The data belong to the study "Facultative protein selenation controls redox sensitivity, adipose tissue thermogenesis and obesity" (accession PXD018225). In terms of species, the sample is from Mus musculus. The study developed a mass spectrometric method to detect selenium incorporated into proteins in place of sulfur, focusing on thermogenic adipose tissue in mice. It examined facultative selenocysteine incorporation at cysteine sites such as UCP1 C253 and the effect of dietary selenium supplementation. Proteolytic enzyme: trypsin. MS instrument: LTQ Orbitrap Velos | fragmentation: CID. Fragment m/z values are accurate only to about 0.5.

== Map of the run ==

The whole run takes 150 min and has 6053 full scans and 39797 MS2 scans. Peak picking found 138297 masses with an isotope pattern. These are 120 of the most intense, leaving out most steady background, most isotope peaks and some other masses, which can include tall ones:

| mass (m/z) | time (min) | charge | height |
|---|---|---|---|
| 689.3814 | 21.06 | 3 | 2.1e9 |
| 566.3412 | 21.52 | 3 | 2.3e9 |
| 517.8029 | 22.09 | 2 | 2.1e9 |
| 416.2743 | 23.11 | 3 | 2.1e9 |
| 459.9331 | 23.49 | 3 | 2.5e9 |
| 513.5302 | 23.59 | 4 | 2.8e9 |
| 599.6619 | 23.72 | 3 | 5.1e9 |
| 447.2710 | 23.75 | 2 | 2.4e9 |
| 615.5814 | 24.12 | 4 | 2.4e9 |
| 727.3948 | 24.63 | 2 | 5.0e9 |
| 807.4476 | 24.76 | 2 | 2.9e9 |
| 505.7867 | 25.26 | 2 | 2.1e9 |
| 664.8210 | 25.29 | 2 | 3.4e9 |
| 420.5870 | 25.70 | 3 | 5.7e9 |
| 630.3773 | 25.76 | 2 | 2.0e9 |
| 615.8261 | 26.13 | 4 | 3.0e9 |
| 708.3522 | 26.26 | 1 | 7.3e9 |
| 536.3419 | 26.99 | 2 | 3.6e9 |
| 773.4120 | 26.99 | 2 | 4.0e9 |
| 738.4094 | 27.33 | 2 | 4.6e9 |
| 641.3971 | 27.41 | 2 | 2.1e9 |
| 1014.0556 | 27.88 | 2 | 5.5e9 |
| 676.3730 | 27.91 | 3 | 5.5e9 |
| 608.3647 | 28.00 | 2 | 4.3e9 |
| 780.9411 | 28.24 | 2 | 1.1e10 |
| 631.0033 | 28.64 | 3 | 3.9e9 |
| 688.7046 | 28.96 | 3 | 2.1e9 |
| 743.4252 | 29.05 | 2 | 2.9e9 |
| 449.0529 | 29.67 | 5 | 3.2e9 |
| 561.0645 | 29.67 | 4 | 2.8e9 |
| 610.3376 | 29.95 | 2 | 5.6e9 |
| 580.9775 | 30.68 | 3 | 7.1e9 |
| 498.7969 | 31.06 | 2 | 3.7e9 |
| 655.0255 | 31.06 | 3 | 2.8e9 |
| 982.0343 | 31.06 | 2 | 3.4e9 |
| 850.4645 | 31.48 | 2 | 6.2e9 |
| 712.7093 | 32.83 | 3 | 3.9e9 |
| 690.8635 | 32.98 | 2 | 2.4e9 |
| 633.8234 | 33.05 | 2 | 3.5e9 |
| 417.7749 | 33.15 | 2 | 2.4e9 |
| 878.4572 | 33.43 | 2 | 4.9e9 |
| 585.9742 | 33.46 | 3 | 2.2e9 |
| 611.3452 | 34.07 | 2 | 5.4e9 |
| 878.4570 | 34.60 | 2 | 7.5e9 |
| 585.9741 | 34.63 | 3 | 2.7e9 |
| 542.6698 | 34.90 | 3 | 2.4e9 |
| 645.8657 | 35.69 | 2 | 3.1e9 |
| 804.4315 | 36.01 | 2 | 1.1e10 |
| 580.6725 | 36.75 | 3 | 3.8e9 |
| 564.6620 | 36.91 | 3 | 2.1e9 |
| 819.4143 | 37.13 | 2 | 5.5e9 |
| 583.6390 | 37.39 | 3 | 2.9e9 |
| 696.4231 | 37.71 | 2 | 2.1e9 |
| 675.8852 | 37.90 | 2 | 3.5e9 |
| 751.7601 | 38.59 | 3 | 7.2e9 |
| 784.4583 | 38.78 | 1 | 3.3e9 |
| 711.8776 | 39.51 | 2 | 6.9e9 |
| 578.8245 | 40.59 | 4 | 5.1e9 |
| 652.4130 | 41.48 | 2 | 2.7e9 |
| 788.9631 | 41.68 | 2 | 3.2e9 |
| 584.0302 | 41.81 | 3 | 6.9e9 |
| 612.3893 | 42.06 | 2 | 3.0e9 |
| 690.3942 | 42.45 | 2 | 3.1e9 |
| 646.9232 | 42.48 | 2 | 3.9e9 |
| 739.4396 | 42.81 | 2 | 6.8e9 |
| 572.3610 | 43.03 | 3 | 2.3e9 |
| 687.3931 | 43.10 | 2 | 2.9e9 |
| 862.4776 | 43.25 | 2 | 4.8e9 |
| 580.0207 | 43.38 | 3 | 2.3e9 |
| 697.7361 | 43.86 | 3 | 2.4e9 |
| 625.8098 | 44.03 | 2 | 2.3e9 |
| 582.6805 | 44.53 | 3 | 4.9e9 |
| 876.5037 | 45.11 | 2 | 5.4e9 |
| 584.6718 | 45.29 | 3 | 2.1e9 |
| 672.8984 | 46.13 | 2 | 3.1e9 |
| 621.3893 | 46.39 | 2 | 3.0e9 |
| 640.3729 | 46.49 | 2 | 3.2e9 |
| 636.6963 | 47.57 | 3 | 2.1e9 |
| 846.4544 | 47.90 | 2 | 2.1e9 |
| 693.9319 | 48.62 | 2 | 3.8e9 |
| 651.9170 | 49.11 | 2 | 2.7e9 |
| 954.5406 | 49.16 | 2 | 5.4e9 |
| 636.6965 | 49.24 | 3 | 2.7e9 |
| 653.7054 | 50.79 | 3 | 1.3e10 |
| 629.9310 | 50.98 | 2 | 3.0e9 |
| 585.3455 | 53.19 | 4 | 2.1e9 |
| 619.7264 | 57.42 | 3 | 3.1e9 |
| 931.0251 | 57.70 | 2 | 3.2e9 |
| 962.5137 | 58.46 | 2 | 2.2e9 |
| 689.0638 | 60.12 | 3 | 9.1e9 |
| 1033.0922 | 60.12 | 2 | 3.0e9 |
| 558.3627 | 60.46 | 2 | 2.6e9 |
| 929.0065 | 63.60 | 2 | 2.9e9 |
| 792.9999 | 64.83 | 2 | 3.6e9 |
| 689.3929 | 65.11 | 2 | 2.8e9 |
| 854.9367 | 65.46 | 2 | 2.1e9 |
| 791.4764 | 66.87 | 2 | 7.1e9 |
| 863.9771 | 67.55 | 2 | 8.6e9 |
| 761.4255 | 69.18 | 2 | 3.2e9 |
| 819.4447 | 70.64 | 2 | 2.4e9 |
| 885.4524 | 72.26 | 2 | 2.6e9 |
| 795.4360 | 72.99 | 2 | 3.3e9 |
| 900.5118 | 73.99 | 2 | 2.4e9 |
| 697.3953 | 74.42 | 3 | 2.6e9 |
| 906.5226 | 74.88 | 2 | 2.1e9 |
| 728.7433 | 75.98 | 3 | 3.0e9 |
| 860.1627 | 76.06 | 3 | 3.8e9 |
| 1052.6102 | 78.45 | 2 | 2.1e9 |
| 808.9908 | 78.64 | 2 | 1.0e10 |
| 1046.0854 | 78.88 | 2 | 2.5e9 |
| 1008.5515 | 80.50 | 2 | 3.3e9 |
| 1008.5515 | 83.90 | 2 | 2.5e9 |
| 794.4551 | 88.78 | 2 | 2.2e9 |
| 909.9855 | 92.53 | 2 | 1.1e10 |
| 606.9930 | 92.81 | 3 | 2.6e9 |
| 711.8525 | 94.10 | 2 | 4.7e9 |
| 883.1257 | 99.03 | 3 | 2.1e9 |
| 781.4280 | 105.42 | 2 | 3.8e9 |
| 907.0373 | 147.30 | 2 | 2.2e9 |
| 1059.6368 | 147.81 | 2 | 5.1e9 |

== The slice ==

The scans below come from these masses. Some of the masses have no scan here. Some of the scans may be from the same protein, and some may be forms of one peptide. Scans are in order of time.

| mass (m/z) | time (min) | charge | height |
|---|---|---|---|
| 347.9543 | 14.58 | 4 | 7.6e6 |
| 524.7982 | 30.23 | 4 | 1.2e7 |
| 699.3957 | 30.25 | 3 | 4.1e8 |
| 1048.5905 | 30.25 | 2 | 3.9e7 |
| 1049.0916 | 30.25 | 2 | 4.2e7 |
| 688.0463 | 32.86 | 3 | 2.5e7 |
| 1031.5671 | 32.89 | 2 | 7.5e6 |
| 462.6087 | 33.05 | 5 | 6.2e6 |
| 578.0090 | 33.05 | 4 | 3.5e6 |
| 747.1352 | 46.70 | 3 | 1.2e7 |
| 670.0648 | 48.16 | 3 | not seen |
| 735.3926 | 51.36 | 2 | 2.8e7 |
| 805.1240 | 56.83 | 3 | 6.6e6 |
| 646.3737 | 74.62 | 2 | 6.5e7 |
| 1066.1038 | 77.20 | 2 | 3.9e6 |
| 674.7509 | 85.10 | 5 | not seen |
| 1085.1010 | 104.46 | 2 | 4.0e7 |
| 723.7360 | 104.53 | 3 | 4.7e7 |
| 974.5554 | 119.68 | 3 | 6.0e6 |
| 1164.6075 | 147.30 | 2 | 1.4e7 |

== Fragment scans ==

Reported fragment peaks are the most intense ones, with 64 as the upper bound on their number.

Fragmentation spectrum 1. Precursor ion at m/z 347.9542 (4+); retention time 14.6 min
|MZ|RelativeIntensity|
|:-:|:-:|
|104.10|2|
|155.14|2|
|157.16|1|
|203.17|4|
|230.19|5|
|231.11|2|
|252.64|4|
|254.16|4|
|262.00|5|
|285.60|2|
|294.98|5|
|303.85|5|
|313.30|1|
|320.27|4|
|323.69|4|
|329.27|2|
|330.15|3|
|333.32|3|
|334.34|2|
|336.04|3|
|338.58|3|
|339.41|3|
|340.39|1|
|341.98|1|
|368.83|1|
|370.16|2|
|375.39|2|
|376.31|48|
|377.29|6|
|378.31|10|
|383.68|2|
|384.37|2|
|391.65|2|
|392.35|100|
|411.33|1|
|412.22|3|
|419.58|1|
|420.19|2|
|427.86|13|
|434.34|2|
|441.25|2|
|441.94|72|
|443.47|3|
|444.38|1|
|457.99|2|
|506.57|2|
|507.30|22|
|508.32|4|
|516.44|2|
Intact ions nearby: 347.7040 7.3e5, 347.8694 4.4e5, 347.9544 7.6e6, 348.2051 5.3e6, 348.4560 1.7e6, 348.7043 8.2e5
Peaks accounted for:
376.31	y(1) +K(+229.16)
507.30	y(2) +M
392.35	b(4)^2
441.94	b(5)^2 +V
427.86	y(5)-18^2
377.29	y(1)+i
508.32	y(2)+i
Proposed sequence: (+229.16)-MREHVMK(+229.16) (confidence 60%)
Protein: Nucleobindin-1 (Nucb1, Q02819), if the peptide is right

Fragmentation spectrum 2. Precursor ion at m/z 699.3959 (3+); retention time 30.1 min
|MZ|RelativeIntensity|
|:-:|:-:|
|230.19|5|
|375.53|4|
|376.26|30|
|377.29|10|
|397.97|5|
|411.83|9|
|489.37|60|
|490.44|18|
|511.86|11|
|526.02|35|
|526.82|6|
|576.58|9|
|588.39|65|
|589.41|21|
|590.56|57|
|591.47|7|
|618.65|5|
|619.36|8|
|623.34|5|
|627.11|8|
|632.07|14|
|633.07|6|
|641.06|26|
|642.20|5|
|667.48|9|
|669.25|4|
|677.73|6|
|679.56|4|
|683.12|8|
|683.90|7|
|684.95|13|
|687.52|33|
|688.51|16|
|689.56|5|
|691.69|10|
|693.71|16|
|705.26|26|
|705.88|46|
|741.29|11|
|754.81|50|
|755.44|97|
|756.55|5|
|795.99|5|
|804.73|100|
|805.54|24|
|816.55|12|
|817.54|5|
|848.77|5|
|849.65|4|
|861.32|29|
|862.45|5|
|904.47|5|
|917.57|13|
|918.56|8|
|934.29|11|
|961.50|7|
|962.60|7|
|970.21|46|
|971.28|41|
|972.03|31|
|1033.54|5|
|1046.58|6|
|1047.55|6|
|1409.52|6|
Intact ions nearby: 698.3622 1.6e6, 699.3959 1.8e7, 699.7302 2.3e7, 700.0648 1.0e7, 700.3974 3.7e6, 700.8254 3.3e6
Peaks accounted for:
376.26	y(1) +K(+229.16)
489.37	y(2) +I
588.39	y(3) +V
687.52	y(4) +V
816.55	y(5) +E
917.57	y(6) +T
1046.58	y(7) +E
411.83	b(5)^2
526.02	b(7)^2 +VE
590.56	b(8)^2 +E
641.06	b(9)^2 +T
705.26	b(10)^2 +E
754.81	b(11)^2 +V
804.73	b(12)^2 +V
904.47	b(6)-17
1033.54	b(7)-17
632.07	b(9)-18^2
377.29	y(1)+i
490.44	y(2)+i
589.41	y(3)+i
688.51	y(4)+i
817.54	y(5)+i
918.56	y(6)+i
Proposed sequence: (+229.16)-SGRYEVEETEVVIK(+229.16) (confidence 99%)
Protein: Caldesmon 1 (Cald1, E9QA16)

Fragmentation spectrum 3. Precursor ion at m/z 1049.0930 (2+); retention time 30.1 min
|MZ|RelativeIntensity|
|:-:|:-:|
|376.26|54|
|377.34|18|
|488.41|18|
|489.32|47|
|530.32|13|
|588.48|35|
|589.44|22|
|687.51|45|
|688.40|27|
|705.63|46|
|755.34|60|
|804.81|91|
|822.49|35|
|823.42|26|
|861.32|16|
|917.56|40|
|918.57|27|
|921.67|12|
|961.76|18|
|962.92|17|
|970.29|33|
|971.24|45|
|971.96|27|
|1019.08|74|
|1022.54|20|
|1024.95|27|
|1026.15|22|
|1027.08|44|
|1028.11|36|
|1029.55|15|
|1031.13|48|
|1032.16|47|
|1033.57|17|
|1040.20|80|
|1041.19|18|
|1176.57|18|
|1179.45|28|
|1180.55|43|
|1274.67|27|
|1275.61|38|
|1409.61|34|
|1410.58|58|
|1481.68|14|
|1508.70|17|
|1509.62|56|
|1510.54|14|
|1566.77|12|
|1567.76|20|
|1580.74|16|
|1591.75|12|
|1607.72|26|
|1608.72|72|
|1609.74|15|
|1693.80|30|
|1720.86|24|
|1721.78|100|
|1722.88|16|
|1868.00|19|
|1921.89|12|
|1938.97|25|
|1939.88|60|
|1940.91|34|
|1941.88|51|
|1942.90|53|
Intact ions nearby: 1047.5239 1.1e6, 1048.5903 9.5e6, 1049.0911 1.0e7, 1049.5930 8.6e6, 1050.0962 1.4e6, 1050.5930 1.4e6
Peaks accounted for:
376.26	y(1) +K(+229.16)
489.32	y(2) +I
687.51	y(4) +VV
917.56	y(6) +TE
1274.67	y(9) +VEE
1566.77	y(11) +YE
530.32	b(3) +(+229.16)-SGR
822.49	b(5) +YE
921.67	b(6) +V
1179.45	b(8) +EE
1409.61	b(10) +TE
705.63	b(10)^2
1508.70	b(11) +V
1607.72	b(12) +V
1720.86	b(13) +I
1029.55	y(7)-17
1033.57	b(7)-17
1022.54	a(7)
588.48	y(3) or y(8)^2
377.34	y(1)+i
918.57	y(6)+i
Proposed sequence: (+229.16)-SGRYEVEETEVVIK(+229.16) at M+1 (confidence 99%)
Protein: Caldesmon 1 (Cald1, E9QA16)

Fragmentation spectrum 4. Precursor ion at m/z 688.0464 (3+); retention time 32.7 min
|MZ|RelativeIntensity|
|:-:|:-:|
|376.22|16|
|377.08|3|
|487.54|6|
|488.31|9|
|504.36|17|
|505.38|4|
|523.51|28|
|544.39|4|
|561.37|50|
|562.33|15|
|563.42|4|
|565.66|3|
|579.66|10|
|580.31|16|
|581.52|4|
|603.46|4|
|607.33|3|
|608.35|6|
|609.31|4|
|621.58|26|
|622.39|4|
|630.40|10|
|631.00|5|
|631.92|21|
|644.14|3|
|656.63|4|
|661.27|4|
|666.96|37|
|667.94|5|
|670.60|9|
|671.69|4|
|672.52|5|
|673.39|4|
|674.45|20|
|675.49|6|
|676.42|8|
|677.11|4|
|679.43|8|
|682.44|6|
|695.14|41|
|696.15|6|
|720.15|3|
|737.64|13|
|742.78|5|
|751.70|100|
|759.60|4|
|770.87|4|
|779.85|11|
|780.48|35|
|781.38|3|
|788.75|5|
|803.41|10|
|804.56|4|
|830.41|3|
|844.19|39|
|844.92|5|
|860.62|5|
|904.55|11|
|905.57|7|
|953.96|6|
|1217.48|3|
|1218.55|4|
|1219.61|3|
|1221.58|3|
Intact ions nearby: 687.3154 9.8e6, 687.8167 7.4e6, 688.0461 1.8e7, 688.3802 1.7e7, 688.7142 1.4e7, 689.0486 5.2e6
Peaks accounted for:
376.22	y(1) +K(+229.16)
504.36	y(2) +Q
561.37	y(3) +G
674.45	y(4) +I
803.41	y(5) +E
904.55	y(6) +T
523.51	b(7)^2
579.66	b(8)^2 +L
630.40	b(9)^2 +T
695.14	b(10)^2 +E
751.70	b(11)^2 +I
779.85	b(12)^2 +G
844.19	b(13)^2 +Q
621.58	b(9)-18^2
377.08	y(1)+i
505.38	y(2)+i
562.33	y(3)+i
675.49	y(4)+i
804.56	y(5)+i
905.57	y(6)+i
Proposed sequence: (+229.16)-HQGM(+15.99)FQALTEIGQK(+229.16) (confidence 99%)
Protein: Solute carrier family 25 member 35 (Slc25a35, Q5SWT3)

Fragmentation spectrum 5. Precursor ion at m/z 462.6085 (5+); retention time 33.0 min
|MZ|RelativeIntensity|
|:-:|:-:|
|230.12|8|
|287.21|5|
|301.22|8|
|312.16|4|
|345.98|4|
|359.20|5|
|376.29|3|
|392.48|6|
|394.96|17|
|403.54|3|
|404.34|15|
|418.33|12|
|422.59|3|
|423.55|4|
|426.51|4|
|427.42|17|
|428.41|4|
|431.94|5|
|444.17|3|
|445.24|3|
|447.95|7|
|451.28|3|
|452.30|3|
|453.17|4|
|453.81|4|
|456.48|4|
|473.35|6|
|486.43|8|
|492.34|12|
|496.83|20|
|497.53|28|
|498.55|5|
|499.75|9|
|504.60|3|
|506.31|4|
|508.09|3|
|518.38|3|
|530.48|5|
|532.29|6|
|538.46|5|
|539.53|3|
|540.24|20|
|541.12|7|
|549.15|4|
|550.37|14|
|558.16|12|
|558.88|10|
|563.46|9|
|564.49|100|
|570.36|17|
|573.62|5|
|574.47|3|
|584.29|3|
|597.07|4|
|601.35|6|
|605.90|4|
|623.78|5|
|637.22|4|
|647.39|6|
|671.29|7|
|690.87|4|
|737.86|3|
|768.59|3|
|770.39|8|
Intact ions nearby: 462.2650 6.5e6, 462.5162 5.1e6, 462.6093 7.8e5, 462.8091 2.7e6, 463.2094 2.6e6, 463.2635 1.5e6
Peaks accounted for:
312.16	y(2) +HR
540.24	y(3) +C(+125.05)
671.29	y(4) +M
770.39	y(5) +V
499.75	y(6)^2 +C(+125.05)
550.37	y(7)^2 +T
492.34	y(9)^3 +C(+125.05)F
570.36	y(11)^3 +PH
601.35	b(3) +(+229.16)-AYH
418.33	b(5)^2 +PH
404.34	b(7)^3 +C(+125.05)F
564.49	y(11)-18^3
541.12	y(3)+i
Proposed sequence: (+229.16)-AYHPHC(+125.05)FTC(+125.05)VMC(+125.05)HR (confidence 99%)
Protein: Lipoma-preferred partner homolog (Lpp, Q8BFW7)

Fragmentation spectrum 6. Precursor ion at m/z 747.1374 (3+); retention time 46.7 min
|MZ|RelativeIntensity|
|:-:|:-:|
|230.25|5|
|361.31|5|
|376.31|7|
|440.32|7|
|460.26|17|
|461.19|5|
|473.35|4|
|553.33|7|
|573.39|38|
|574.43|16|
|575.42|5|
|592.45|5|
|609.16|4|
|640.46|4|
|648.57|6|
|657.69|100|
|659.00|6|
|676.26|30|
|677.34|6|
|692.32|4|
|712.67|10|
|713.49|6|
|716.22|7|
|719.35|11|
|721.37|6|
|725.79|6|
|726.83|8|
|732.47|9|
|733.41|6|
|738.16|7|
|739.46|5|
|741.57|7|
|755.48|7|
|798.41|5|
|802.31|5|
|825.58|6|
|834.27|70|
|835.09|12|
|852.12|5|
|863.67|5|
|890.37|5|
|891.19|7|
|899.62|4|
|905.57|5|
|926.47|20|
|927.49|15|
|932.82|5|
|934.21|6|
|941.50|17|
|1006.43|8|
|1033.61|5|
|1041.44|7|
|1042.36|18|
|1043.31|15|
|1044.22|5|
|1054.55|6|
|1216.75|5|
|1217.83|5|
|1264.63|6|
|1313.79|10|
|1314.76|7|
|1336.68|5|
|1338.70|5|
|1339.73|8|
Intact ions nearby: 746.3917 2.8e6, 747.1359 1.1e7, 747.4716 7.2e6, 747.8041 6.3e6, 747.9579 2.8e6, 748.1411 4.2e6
Peaks accounted for:
376.31	y(1) +K(+229.16)
905.57	y(4) +ATK(+229.16)
1006.43	y(5) +T
1216.75	y(7) +PL
1313.79	y(8) +P
657.69	y(8)^2
721.37	y(9)^2 +Q
834.27	y(11)^2 +PQ
361.31	b(1) +(+229.16)-M
460.26	b(2) +V
573.39	b(3) +I
798.41	b(5) +PQ
926.47	b(6) +Q
712.67	y(9)-18^2
461.19	b(2)+i
574.43	b(3)+i
927.49	b(6)+i
1217.83	y(7)+i
1314.76	y(8)+i
Proposed sequence: (+229.16)-MVIPQQPPLTATK(+229.16)K(+229.16) (confidence 99%)
Protein: Lipoma-preferred partner homolog (Lpp, Q8BFW7)

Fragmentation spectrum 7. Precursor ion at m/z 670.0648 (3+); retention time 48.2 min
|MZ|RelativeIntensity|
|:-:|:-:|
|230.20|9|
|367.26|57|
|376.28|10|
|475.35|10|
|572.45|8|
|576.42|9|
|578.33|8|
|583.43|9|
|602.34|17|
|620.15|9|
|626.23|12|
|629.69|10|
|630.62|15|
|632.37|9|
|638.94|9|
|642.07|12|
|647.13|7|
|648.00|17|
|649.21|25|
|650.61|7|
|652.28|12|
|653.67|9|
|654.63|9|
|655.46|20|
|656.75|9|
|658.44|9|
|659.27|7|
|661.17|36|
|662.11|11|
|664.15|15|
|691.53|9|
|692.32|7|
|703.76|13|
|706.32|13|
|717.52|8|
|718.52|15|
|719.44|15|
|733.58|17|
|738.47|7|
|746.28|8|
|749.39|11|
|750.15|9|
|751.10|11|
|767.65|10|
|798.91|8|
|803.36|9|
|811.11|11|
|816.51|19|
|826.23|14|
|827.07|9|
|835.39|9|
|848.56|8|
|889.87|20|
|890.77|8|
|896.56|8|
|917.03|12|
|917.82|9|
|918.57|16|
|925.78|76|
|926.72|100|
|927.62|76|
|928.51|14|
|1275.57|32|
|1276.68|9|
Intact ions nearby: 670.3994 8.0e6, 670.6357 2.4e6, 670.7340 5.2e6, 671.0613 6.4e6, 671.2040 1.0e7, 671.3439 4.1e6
Peaks accounted for:
376.28	y(1) +K(+229.16)
733.58	y(2) +K(+229.16)
367.26	y(2)^2
848.56	y(3) +D
475.35	y(4)^2 +T
630.62	y(6)^2 +FY
703.76	y(7)^2 +F
811.11	y(9)^2 +TL
602.34	b(4)
749.39	b(5) +F
896.56	b(6) +F
1275.57	b(9) +YTD
664.15	parent-18^3
1276.68	b(9)+i
Proposed sequence: (+229.16)-GTTLFFYTDK(+229.16)K(+229.16) (confidence 99%)
Protein: Signal-transducing adaptor protein 1 (Stap1, Q9JM90)

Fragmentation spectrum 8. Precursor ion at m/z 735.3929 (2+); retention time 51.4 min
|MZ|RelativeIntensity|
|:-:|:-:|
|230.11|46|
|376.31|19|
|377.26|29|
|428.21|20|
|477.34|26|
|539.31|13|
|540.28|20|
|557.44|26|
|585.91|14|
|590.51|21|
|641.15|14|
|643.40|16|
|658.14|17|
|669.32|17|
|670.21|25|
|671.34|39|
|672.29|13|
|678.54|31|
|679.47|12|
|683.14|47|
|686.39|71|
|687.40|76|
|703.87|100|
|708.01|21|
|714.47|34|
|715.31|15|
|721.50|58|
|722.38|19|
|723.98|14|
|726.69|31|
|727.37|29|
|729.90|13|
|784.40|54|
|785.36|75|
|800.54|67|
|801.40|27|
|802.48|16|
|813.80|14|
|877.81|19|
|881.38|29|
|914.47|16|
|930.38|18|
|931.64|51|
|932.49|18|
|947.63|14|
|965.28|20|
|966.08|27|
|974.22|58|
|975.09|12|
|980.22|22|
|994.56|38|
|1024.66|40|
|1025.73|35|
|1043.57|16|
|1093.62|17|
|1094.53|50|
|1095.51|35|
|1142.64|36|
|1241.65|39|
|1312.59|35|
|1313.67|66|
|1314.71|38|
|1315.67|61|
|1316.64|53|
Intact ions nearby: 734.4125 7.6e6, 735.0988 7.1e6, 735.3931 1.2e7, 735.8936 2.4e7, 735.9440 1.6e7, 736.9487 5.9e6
Peaks accounted for:
376.31	y(1) +K(+229.16)
539.31	y(2) +Y
686.39	y(3) +F
930.38	y(5) +ED
1093.62	y(6) +Y
377.26	b(1) +(+229.16)-F
540.28	b(2) +Y
669.32	b(3) +E
784.40	b(4) +D
931.64	b(5) +F
1094.53	b(6) +Y
726.69	parent-18^2
932.49	b(5)+i
1095.51	b(6)+i
Proposed sequence: (+229.16)-FYEDFYK(+229.16) (confidence 99%)
Protein: GATOR1 complex protein DEPDC5 (Depdc5, P61460)

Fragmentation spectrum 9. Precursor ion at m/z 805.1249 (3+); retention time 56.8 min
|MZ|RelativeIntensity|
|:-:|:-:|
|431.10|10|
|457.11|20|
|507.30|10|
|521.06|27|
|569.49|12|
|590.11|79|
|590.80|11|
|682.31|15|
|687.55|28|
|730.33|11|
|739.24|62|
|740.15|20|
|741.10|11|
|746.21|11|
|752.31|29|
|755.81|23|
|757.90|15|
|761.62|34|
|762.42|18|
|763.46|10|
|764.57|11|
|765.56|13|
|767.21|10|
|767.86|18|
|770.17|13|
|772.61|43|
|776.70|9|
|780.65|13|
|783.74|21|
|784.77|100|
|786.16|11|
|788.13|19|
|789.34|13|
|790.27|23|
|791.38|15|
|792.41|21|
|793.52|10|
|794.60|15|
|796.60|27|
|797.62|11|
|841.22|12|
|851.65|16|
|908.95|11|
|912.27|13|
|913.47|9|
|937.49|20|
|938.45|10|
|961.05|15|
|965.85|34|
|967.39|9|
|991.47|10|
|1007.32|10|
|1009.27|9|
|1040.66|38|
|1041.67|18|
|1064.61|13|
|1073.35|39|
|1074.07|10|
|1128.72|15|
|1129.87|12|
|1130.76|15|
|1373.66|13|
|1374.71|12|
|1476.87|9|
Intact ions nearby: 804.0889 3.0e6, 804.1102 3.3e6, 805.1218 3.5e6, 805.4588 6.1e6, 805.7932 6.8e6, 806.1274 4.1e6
Peaks accounted for:
937.49	y(8)
590.11	y(10)^2 +EL
1373.66	y(12) +PP
687.55	y(12)^2
783.74	b(3) +(+229.16)-K(+229.16)VP
457.11	b(4)^2 +E
1040.66	b(5) +Q
521.06	b(5)^2
569.49	b(6)^2 +P
682.31	b(8)^2 +PE
1476.87	b(9) +L
739.24	b(9)^2
851.65	b(11)^2 +PQ
965.85	b(13)^2 +LD
1009.27	b(14)^2 +S
1073.35	b(15)^2 +Q
761.62	b(16)^3 +H
765.56	b(3)-18
938.45	y(8)+i
1041.67	b(5)+i
1374.71	y(12)+i
Proposed sequence: (+229.16)-K(+229.16)VPEQPPELPQLDSQHL (confidence 99%)
Protein: Nucleobindin-1 (Nucb1, Q02819)

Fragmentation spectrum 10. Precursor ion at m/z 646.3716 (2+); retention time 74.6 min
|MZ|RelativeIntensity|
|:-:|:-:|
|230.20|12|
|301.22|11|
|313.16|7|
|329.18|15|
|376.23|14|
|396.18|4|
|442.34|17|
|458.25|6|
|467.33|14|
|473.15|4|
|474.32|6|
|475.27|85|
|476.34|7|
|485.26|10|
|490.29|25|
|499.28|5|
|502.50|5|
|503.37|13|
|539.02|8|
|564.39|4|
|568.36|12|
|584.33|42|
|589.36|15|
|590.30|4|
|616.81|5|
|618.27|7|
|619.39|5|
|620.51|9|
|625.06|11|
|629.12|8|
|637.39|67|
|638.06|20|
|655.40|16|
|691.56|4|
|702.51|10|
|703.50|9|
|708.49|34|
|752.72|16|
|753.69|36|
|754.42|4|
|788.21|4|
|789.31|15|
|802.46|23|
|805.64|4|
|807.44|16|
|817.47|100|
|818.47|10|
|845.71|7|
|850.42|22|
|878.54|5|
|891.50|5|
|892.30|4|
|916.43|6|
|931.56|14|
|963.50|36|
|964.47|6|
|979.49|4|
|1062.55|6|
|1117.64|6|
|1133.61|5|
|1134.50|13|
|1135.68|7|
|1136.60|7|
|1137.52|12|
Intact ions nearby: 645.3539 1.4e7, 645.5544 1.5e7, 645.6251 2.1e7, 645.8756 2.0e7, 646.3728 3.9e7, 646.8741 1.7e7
Peaks accounted for:
475.27	y(3) +NWR
850.42	y(6) +FID
963.50	y(7) +L
329.18	b(1) +(+229.16)-V
442.34	b(2) +L
589.36	b(3) +F
702.51	b(4) +I
817.47	b(5) +D
931.56	b(6) +N
1117.64	b(7) +W
458.25	y(3)-17
301.22	a(1)
637.39	parent-18^2
476.34	y(3)+i
818.47	b(5)+i
964.47	y(7)+i
Proposed sequence: (+229.16)-VLFIDNWR (confidence 99%)
Protein: Trimethyllysine dioxygenase, mitochondrial (Tmlhe, Q91ZE0)

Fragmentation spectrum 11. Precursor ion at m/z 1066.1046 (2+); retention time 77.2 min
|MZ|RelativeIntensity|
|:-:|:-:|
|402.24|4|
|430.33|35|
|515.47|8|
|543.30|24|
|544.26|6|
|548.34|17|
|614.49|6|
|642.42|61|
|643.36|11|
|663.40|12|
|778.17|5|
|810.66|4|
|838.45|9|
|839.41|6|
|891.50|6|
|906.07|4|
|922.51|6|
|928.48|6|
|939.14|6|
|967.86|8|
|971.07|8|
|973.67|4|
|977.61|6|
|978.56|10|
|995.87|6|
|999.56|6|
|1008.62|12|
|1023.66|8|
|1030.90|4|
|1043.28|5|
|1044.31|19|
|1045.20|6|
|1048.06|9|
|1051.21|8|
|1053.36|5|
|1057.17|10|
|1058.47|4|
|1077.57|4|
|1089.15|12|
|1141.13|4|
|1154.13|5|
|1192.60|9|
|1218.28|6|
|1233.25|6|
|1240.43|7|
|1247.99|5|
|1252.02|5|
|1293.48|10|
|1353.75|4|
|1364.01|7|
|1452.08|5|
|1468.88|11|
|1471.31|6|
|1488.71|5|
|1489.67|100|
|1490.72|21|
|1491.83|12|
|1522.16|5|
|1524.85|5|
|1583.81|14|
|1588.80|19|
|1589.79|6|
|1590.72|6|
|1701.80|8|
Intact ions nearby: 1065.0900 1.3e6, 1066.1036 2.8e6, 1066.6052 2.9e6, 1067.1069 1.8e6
Peaks accounted for:
548.34	y(3) +K(+229.16)GD
663.40	y(4) +D
891.50	y(6) +LD
1192.60	y(9) +TTV
1293.48	y(10) +T
1489.67	y(12) +PV
1588.80	y(13) +V
1701.80	y(14) +I
430.33	b(2) +(+229.16)-AE
543.30	b(3) +I
642.42	b(4) +V
838.45	b(6) +PV
1353.75	b(11)
1468.88	b(12) +D
1583.81	b(13) +D
971.07	b(14)^2 +K(+229.16)
999.56	b(15)^2 +G
922.51	b(7)-17
402.24	a(2)
614.49	a(4)
1057.17	parent-18^2
544.26	b(3)+i
643.36	b(4)+i
839.41	b(6)+i
1490.72	y(12)+i
1589.79	y(13)+i
Proposed sequence: (+229.16)-AEIVPVTTTVLDDK(+229.16)GD (confidence 99%)
Protein: 3-ketoacyl-CoA thiolase A, peroxisomal (Acaa1a, Q921H8)

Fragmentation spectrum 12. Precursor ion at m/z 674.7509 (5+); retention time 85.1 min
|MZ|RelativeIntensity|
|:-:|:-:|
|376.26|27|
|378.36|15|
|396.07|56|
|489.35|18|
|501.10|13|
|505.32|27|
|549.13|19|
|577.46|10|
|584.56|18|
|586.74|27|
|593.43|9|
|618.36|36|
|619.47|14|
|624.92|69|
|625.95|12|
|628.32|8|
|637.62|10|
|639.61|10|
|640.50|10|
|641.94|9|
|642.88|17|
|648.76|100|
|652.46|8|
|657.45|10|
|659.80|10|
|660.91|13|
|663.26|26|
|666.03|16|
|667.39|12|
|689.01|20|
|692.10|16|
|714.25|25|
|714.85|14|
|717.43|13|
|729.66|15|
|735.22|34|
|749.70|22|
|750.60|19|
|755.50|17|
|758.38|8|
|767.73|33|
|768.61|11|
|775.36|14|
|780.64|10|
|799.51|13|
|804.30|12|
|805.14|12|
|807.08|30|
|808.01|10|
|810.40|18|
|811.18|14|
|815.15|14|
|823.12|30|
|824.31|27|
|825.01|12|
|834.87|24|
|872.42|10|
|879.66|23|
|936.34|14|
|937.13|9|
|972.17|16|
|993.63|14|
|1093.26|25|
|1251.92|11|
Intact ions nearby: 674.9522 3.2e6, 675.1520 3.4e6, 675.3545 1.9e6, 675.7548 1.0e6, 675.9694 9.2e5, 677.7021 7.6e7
Peaks accounted for:
376.26	y(1) +K(+229.16)
505.32	y(2) +E
618.36	y(3) +L
755.50	y(4) +H
378.36	y(4)^2
807.08	y(11)^2
767.73	y(17)^3
799.51	b(3) +(+229.16)-K(+229.16)PD
593.43	b(6)^2 +RDD
823.12	b(10)^2
879.66	b(11)^2 +L
624.92	b(12)^3 +N
972.17	b(13)^2 +A
735.22	b(15)^3 +ME
1251.92	b(17)^2 +C(+125.05)A
648.76	b(13)^3 or y(8)^2
667.39	b(2)-17 or y(15)^3
1093.26	y(16)^2 or b(15)-18^2
619.47	y(3)+i
Proposed sequence: (+229.16)-K(+229.16)PDRDDWESGLNAMEC(+125.05)ALHLEK(+229.16) (confidence 99%)
Protein: Ferritin heavy chain (Fth1, P09528)

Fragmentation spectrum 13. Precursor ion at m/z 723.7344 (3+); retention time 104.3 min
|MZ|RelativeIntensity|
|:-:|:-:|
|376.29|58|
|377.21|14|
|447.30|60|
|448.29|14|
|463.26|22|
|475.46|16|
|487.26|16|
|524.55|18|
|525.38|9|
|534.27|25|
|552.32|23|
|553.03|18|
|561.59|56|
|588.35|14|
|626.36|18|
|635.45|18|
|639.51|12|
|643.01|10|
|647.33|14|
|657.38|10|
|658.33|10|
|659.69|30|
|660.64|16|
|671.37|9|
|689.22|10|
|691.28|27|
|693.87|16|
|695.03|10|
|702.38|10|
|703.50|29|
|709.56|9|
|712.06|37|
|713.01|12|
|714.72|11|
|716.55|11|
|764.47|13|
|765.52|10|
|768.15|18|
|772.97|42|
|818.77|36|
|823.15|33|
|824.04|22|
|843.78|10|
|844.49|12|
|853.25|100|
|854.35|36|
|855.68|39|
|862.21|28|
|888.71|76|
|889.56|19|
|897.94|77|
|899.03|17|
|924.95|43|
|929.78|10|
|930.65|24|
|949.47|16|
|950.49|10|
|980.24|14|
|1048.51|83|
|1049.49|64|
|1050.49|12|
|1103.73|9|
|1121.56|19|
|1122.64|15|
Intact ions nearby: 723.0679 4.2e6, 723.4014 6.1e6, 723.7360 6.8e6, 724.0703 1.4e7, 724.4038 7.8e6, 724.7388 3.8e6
Peaks accounted for:
376.29	y(1) +K(+229.16)
447.30	y(2) +A
534.27	y(3) +S
635.45	y(4) +T
764.47	y(5) +E
1121.56	y(8) +PFL
561.59	y(8)^2
639.51	y(10)^2 +GV
949.47	b(7)
1048.51	b(8) +V
703.50	b(11)^2 +PFL
768.15	b(12)^2 +E
818.77	b(13)^2 +T
862.21	b(14)^2 +S
897.94	b(15)^2 +A
888.71	b(15)-18^2
377.21	y(1)+i
448.29	y(2)+i
950.49	b(7)+i
1049.49	b(8)+i
1122.64	y(8)+i
Proposed sequence: (+229.16)-EFADSLGVPFLETSAK(+229.16) (confidence 99%)
Protein: Ras-related protein Rab-1B (Rab1b, Q9D1G1)

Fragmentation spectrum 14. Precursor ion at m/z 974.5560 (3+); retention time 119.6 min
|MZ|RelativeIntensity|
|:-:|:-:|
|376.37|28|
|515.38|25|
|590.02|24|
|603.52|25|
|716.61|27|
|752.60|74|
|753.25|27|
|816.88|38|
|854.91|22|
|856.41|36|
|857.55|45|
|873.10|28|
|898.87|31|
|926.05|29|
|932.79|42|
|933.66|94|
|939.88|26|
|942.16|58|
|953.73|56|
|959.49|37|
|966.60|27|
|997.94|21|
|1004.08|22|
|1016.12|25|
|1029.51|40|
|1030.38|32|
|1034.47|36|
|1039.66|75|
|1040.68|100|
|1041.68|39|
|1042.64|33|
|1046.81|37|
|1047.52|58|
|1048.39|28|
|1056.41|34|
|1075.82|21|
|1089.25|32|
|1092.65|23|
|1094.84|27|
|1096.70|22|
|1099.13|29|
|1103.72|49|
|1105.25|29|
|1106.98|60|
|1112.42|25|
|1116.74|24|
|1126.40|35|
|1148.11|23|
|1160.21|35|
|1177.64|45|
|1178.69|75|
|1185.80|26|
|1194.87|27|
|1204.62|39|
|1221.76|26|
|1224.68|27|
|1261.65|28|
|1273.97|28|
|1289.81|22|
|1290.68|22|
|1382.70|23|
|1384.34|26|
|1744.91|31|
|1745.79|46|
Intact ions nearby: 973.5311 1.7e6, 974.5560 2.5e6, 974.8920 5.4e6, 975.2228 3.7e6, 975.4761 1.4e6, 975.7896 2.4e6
Peaks accounted for:
376.37	y(1) +K(+229.16)
603.52	y(3) +QV
716.61	y(4) +L
1039.66	y(7) +PLL
1126.40	y(8) +S
1289.81	y(9) +Y
1744.91	y(13)
873.10	y(13)^2
1148.11	y(18)^2
1204.62	y(19)^2 +I
1261.65	y(20)^2 +D
1290.68	y(21)^2 +G
515.38	b(3) +(+229.16)-LGD
856.41	b(6) +IVE
1040.68	b(8) +IA
1177.64	b(9) +H
752.60	b(12)^2 +PND
816.88	b(13)^2 +E
898.87	b(14)^2 +Y
942.16	b(15)^2 +S
1047.52	b(17)^2 +PL
1103.72	b(18)^2 +L
1160.21	b(19)^2 +L
1273.97	b(21)^2 +QV
1041.68	b(8)+i
Proposed sequence: (+229.16)-LGDIVEIAHPNDEYSPLLLQVK(+229.16) (confidence 99%)
Protein: GATOR1 complex protein DEPDC5 (Depdc5, P61460)

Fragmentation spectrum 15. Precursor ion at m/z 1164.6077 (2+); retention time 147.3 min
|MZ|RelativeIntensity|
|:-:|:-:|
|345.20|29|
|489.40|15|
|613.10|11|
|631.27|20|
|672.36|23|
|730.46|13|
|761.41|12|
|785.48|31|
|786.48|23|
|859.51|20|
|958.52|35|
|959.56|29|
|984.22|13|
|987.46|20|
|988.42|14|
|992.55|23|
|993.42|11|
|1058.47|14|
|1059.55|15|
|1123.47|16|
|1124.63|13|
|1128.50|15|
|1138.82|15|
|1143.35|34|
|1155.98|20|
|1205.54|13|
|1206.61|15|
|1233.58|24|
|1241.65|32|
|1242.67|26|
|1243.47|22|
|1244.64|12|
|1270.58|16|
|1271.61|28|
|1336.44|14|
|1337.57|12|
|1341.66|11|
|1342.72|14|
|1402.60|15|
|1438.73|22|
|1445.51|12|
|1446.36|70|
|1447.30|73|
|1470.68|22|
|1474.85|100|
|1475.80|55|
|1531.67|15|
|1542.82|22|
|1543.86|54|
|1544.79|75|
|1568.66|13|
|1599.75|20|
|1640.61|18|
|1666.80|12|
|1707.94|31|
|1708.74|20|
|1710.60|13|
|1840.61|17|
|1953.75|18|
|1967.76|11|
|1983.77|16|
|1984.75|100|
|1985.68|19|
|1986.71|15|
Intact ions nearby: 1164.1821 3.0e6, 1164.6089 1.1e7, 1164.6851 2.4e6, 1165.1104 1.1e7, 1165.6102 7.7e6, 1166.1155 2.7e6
Peaks accounted for:
489.40	y(2) +IK(+229.16)
992.55	y(7)
1123.47	y(8) +M
1270.58	y(9) +F
1341.66	y(10) +A
1983.77	y(16)
345.20	b(1) +(+229.16)-N(+0.98)
631.27	b(4) +ATN
730.46	b(5) +V
859.51	b(6) +E
987.46	b(7) +Q
1058.47	b(8) +A
1205.54	b(9) +F
1336.44	b(10) +M
1568.66	b(12) +TM
1710.60	b(14) +AA
672.36	y(4)-17
988.42	b(7)+i
993.42	y(7)+i
1124.63	y(8)+i
1337.57	b(10)+i
Proposed sequence: (+229.16)-N(+0.98)ATNVEQAFMTMAAEIK(+229.16) (confidence 60%) or (+229.16)-NATN(+0.98)VEQAFMTMAAEIK(+229.16) (confidence 35%)
The peaks do not settle the modification site.
Protein: Ras-related protein Rab-1B (Rab1b, Q9D1G1)

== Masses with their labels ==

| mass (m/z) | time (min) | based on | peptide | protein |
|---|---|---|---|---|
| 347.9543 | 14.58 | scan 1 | (+229.16)-MREHVMK(+229.16) (uncertain) | Nucb1, if the peptide is right |
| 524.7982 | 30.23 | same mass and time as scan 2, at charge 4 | (+229.16)-SGRYEVEETEVVIK(+229.16) | Cald1 |
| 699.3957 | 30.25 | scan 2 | (+229.16)-SGRYEVEETEVVIK(+229.16) | Cald1 |
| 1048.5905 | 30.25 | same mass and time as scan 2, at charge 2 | (+229.16)-SGRYEVEETEVVIK(+229.16) | Cald1 |
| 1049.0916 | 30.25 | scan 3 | (+229.16)-SGRYEVEETEVVIK(+229.16) at M+1 | Cald1 |
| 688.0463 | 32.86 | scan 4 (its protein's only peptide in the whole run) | (+229.16)-HQGM(+15.99)FQALTEIGQK(+229.16) | Slc25a35 (rests on one peptide) |
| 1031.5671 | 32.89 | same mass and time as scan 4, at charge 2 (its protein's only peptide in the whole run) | (+229.16)-HQGM(+15.99)FQALTEIGQK(+229.16) | Slc25a35 (rests on one peptide) |
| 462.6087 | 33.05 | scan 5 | (+229.16)-AYHPHC(+125.05)FTC(+125.05)VMC(+125.05)HR | Lpp |
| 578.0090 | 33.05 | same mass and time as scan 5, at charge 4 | (+229.16)-AYHPHC(+125.05)FTC(+125.05)VMC(+125.05)HR | Lpp |
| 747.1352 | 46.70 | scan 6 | (+229.16)-MVIPQQPPLTATK(+229.16)K(+229.16) | Lpp |
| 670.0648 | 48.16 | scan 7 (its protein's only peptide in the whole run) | (+229.16)-GTTLFFYTDK(+229.16)K(+229.16) | Stap1 (rests on one peptide) |
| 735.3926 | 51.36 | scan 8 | (+229.16)-FYEDFYK(+229.16) | Depdc5 |
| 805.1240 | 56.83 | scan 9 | (+229.16)-K(+229.16)VPEQPPELPQLDSQHL | Nucb1 |
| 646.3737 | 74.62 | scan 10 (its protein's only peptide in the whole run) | (+229.16)-VLFIDNWR | Tmlhe (rests on one peptide) |
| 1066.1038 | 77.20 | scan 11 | (+229.16)-AEIVPVTTTVLDDK(+229.16)GD | Acaa1a |
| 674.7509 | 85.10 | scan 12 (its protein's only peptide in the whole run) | (+229.16)-K(+229.16)PDRDDWESGLNAMEC(+125.05)ALHLEK(+229.16) | Fth1 (rests on one peptide) |
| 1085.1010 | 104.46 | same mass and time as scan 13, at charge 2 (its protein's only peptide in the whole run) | (+229.16)-EFADSLGVPFLETSAK(+229.16) | Rab1b (rests on one peptide) |
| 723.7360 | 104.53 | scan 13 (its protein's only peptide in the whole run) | (+229.16)-EFADSLGVPFLETSAK(+229.16) | Rab1b (rests on one peptide) |
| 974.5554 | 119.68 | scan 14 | (+229.16)-LGDIVEIAHPNDEYSPLLLQVK(+229.16) | Depdc5 |
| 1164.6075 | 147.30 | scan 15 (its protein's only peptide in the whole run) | (+229.16)-N(+0.98)ATNVEQAFMTMAAEIK(+229.16) (site uncertain) | Rab1b (rests on one peptide) |

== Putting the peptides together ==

- Scans 5 and 6: 2 peptides of Lipoma-preferred partner homolog (Lpp, Q8BFW7). These scans cover residues 165-178 and 495-508 of its 613 residues.
- Scans 8 and 14: 2 peptides of GATOR1 complex protein DEPDC5 (Depdc5, P61460). These scans cover residues 35-56 and 250-256 of its 1591 residues.
- Scans 13 and 15: 2 peptides of Ras-related protein Rab-1B (Rab1b, Q9D1G1). These scans cover residues 138-170 of its 201 residues.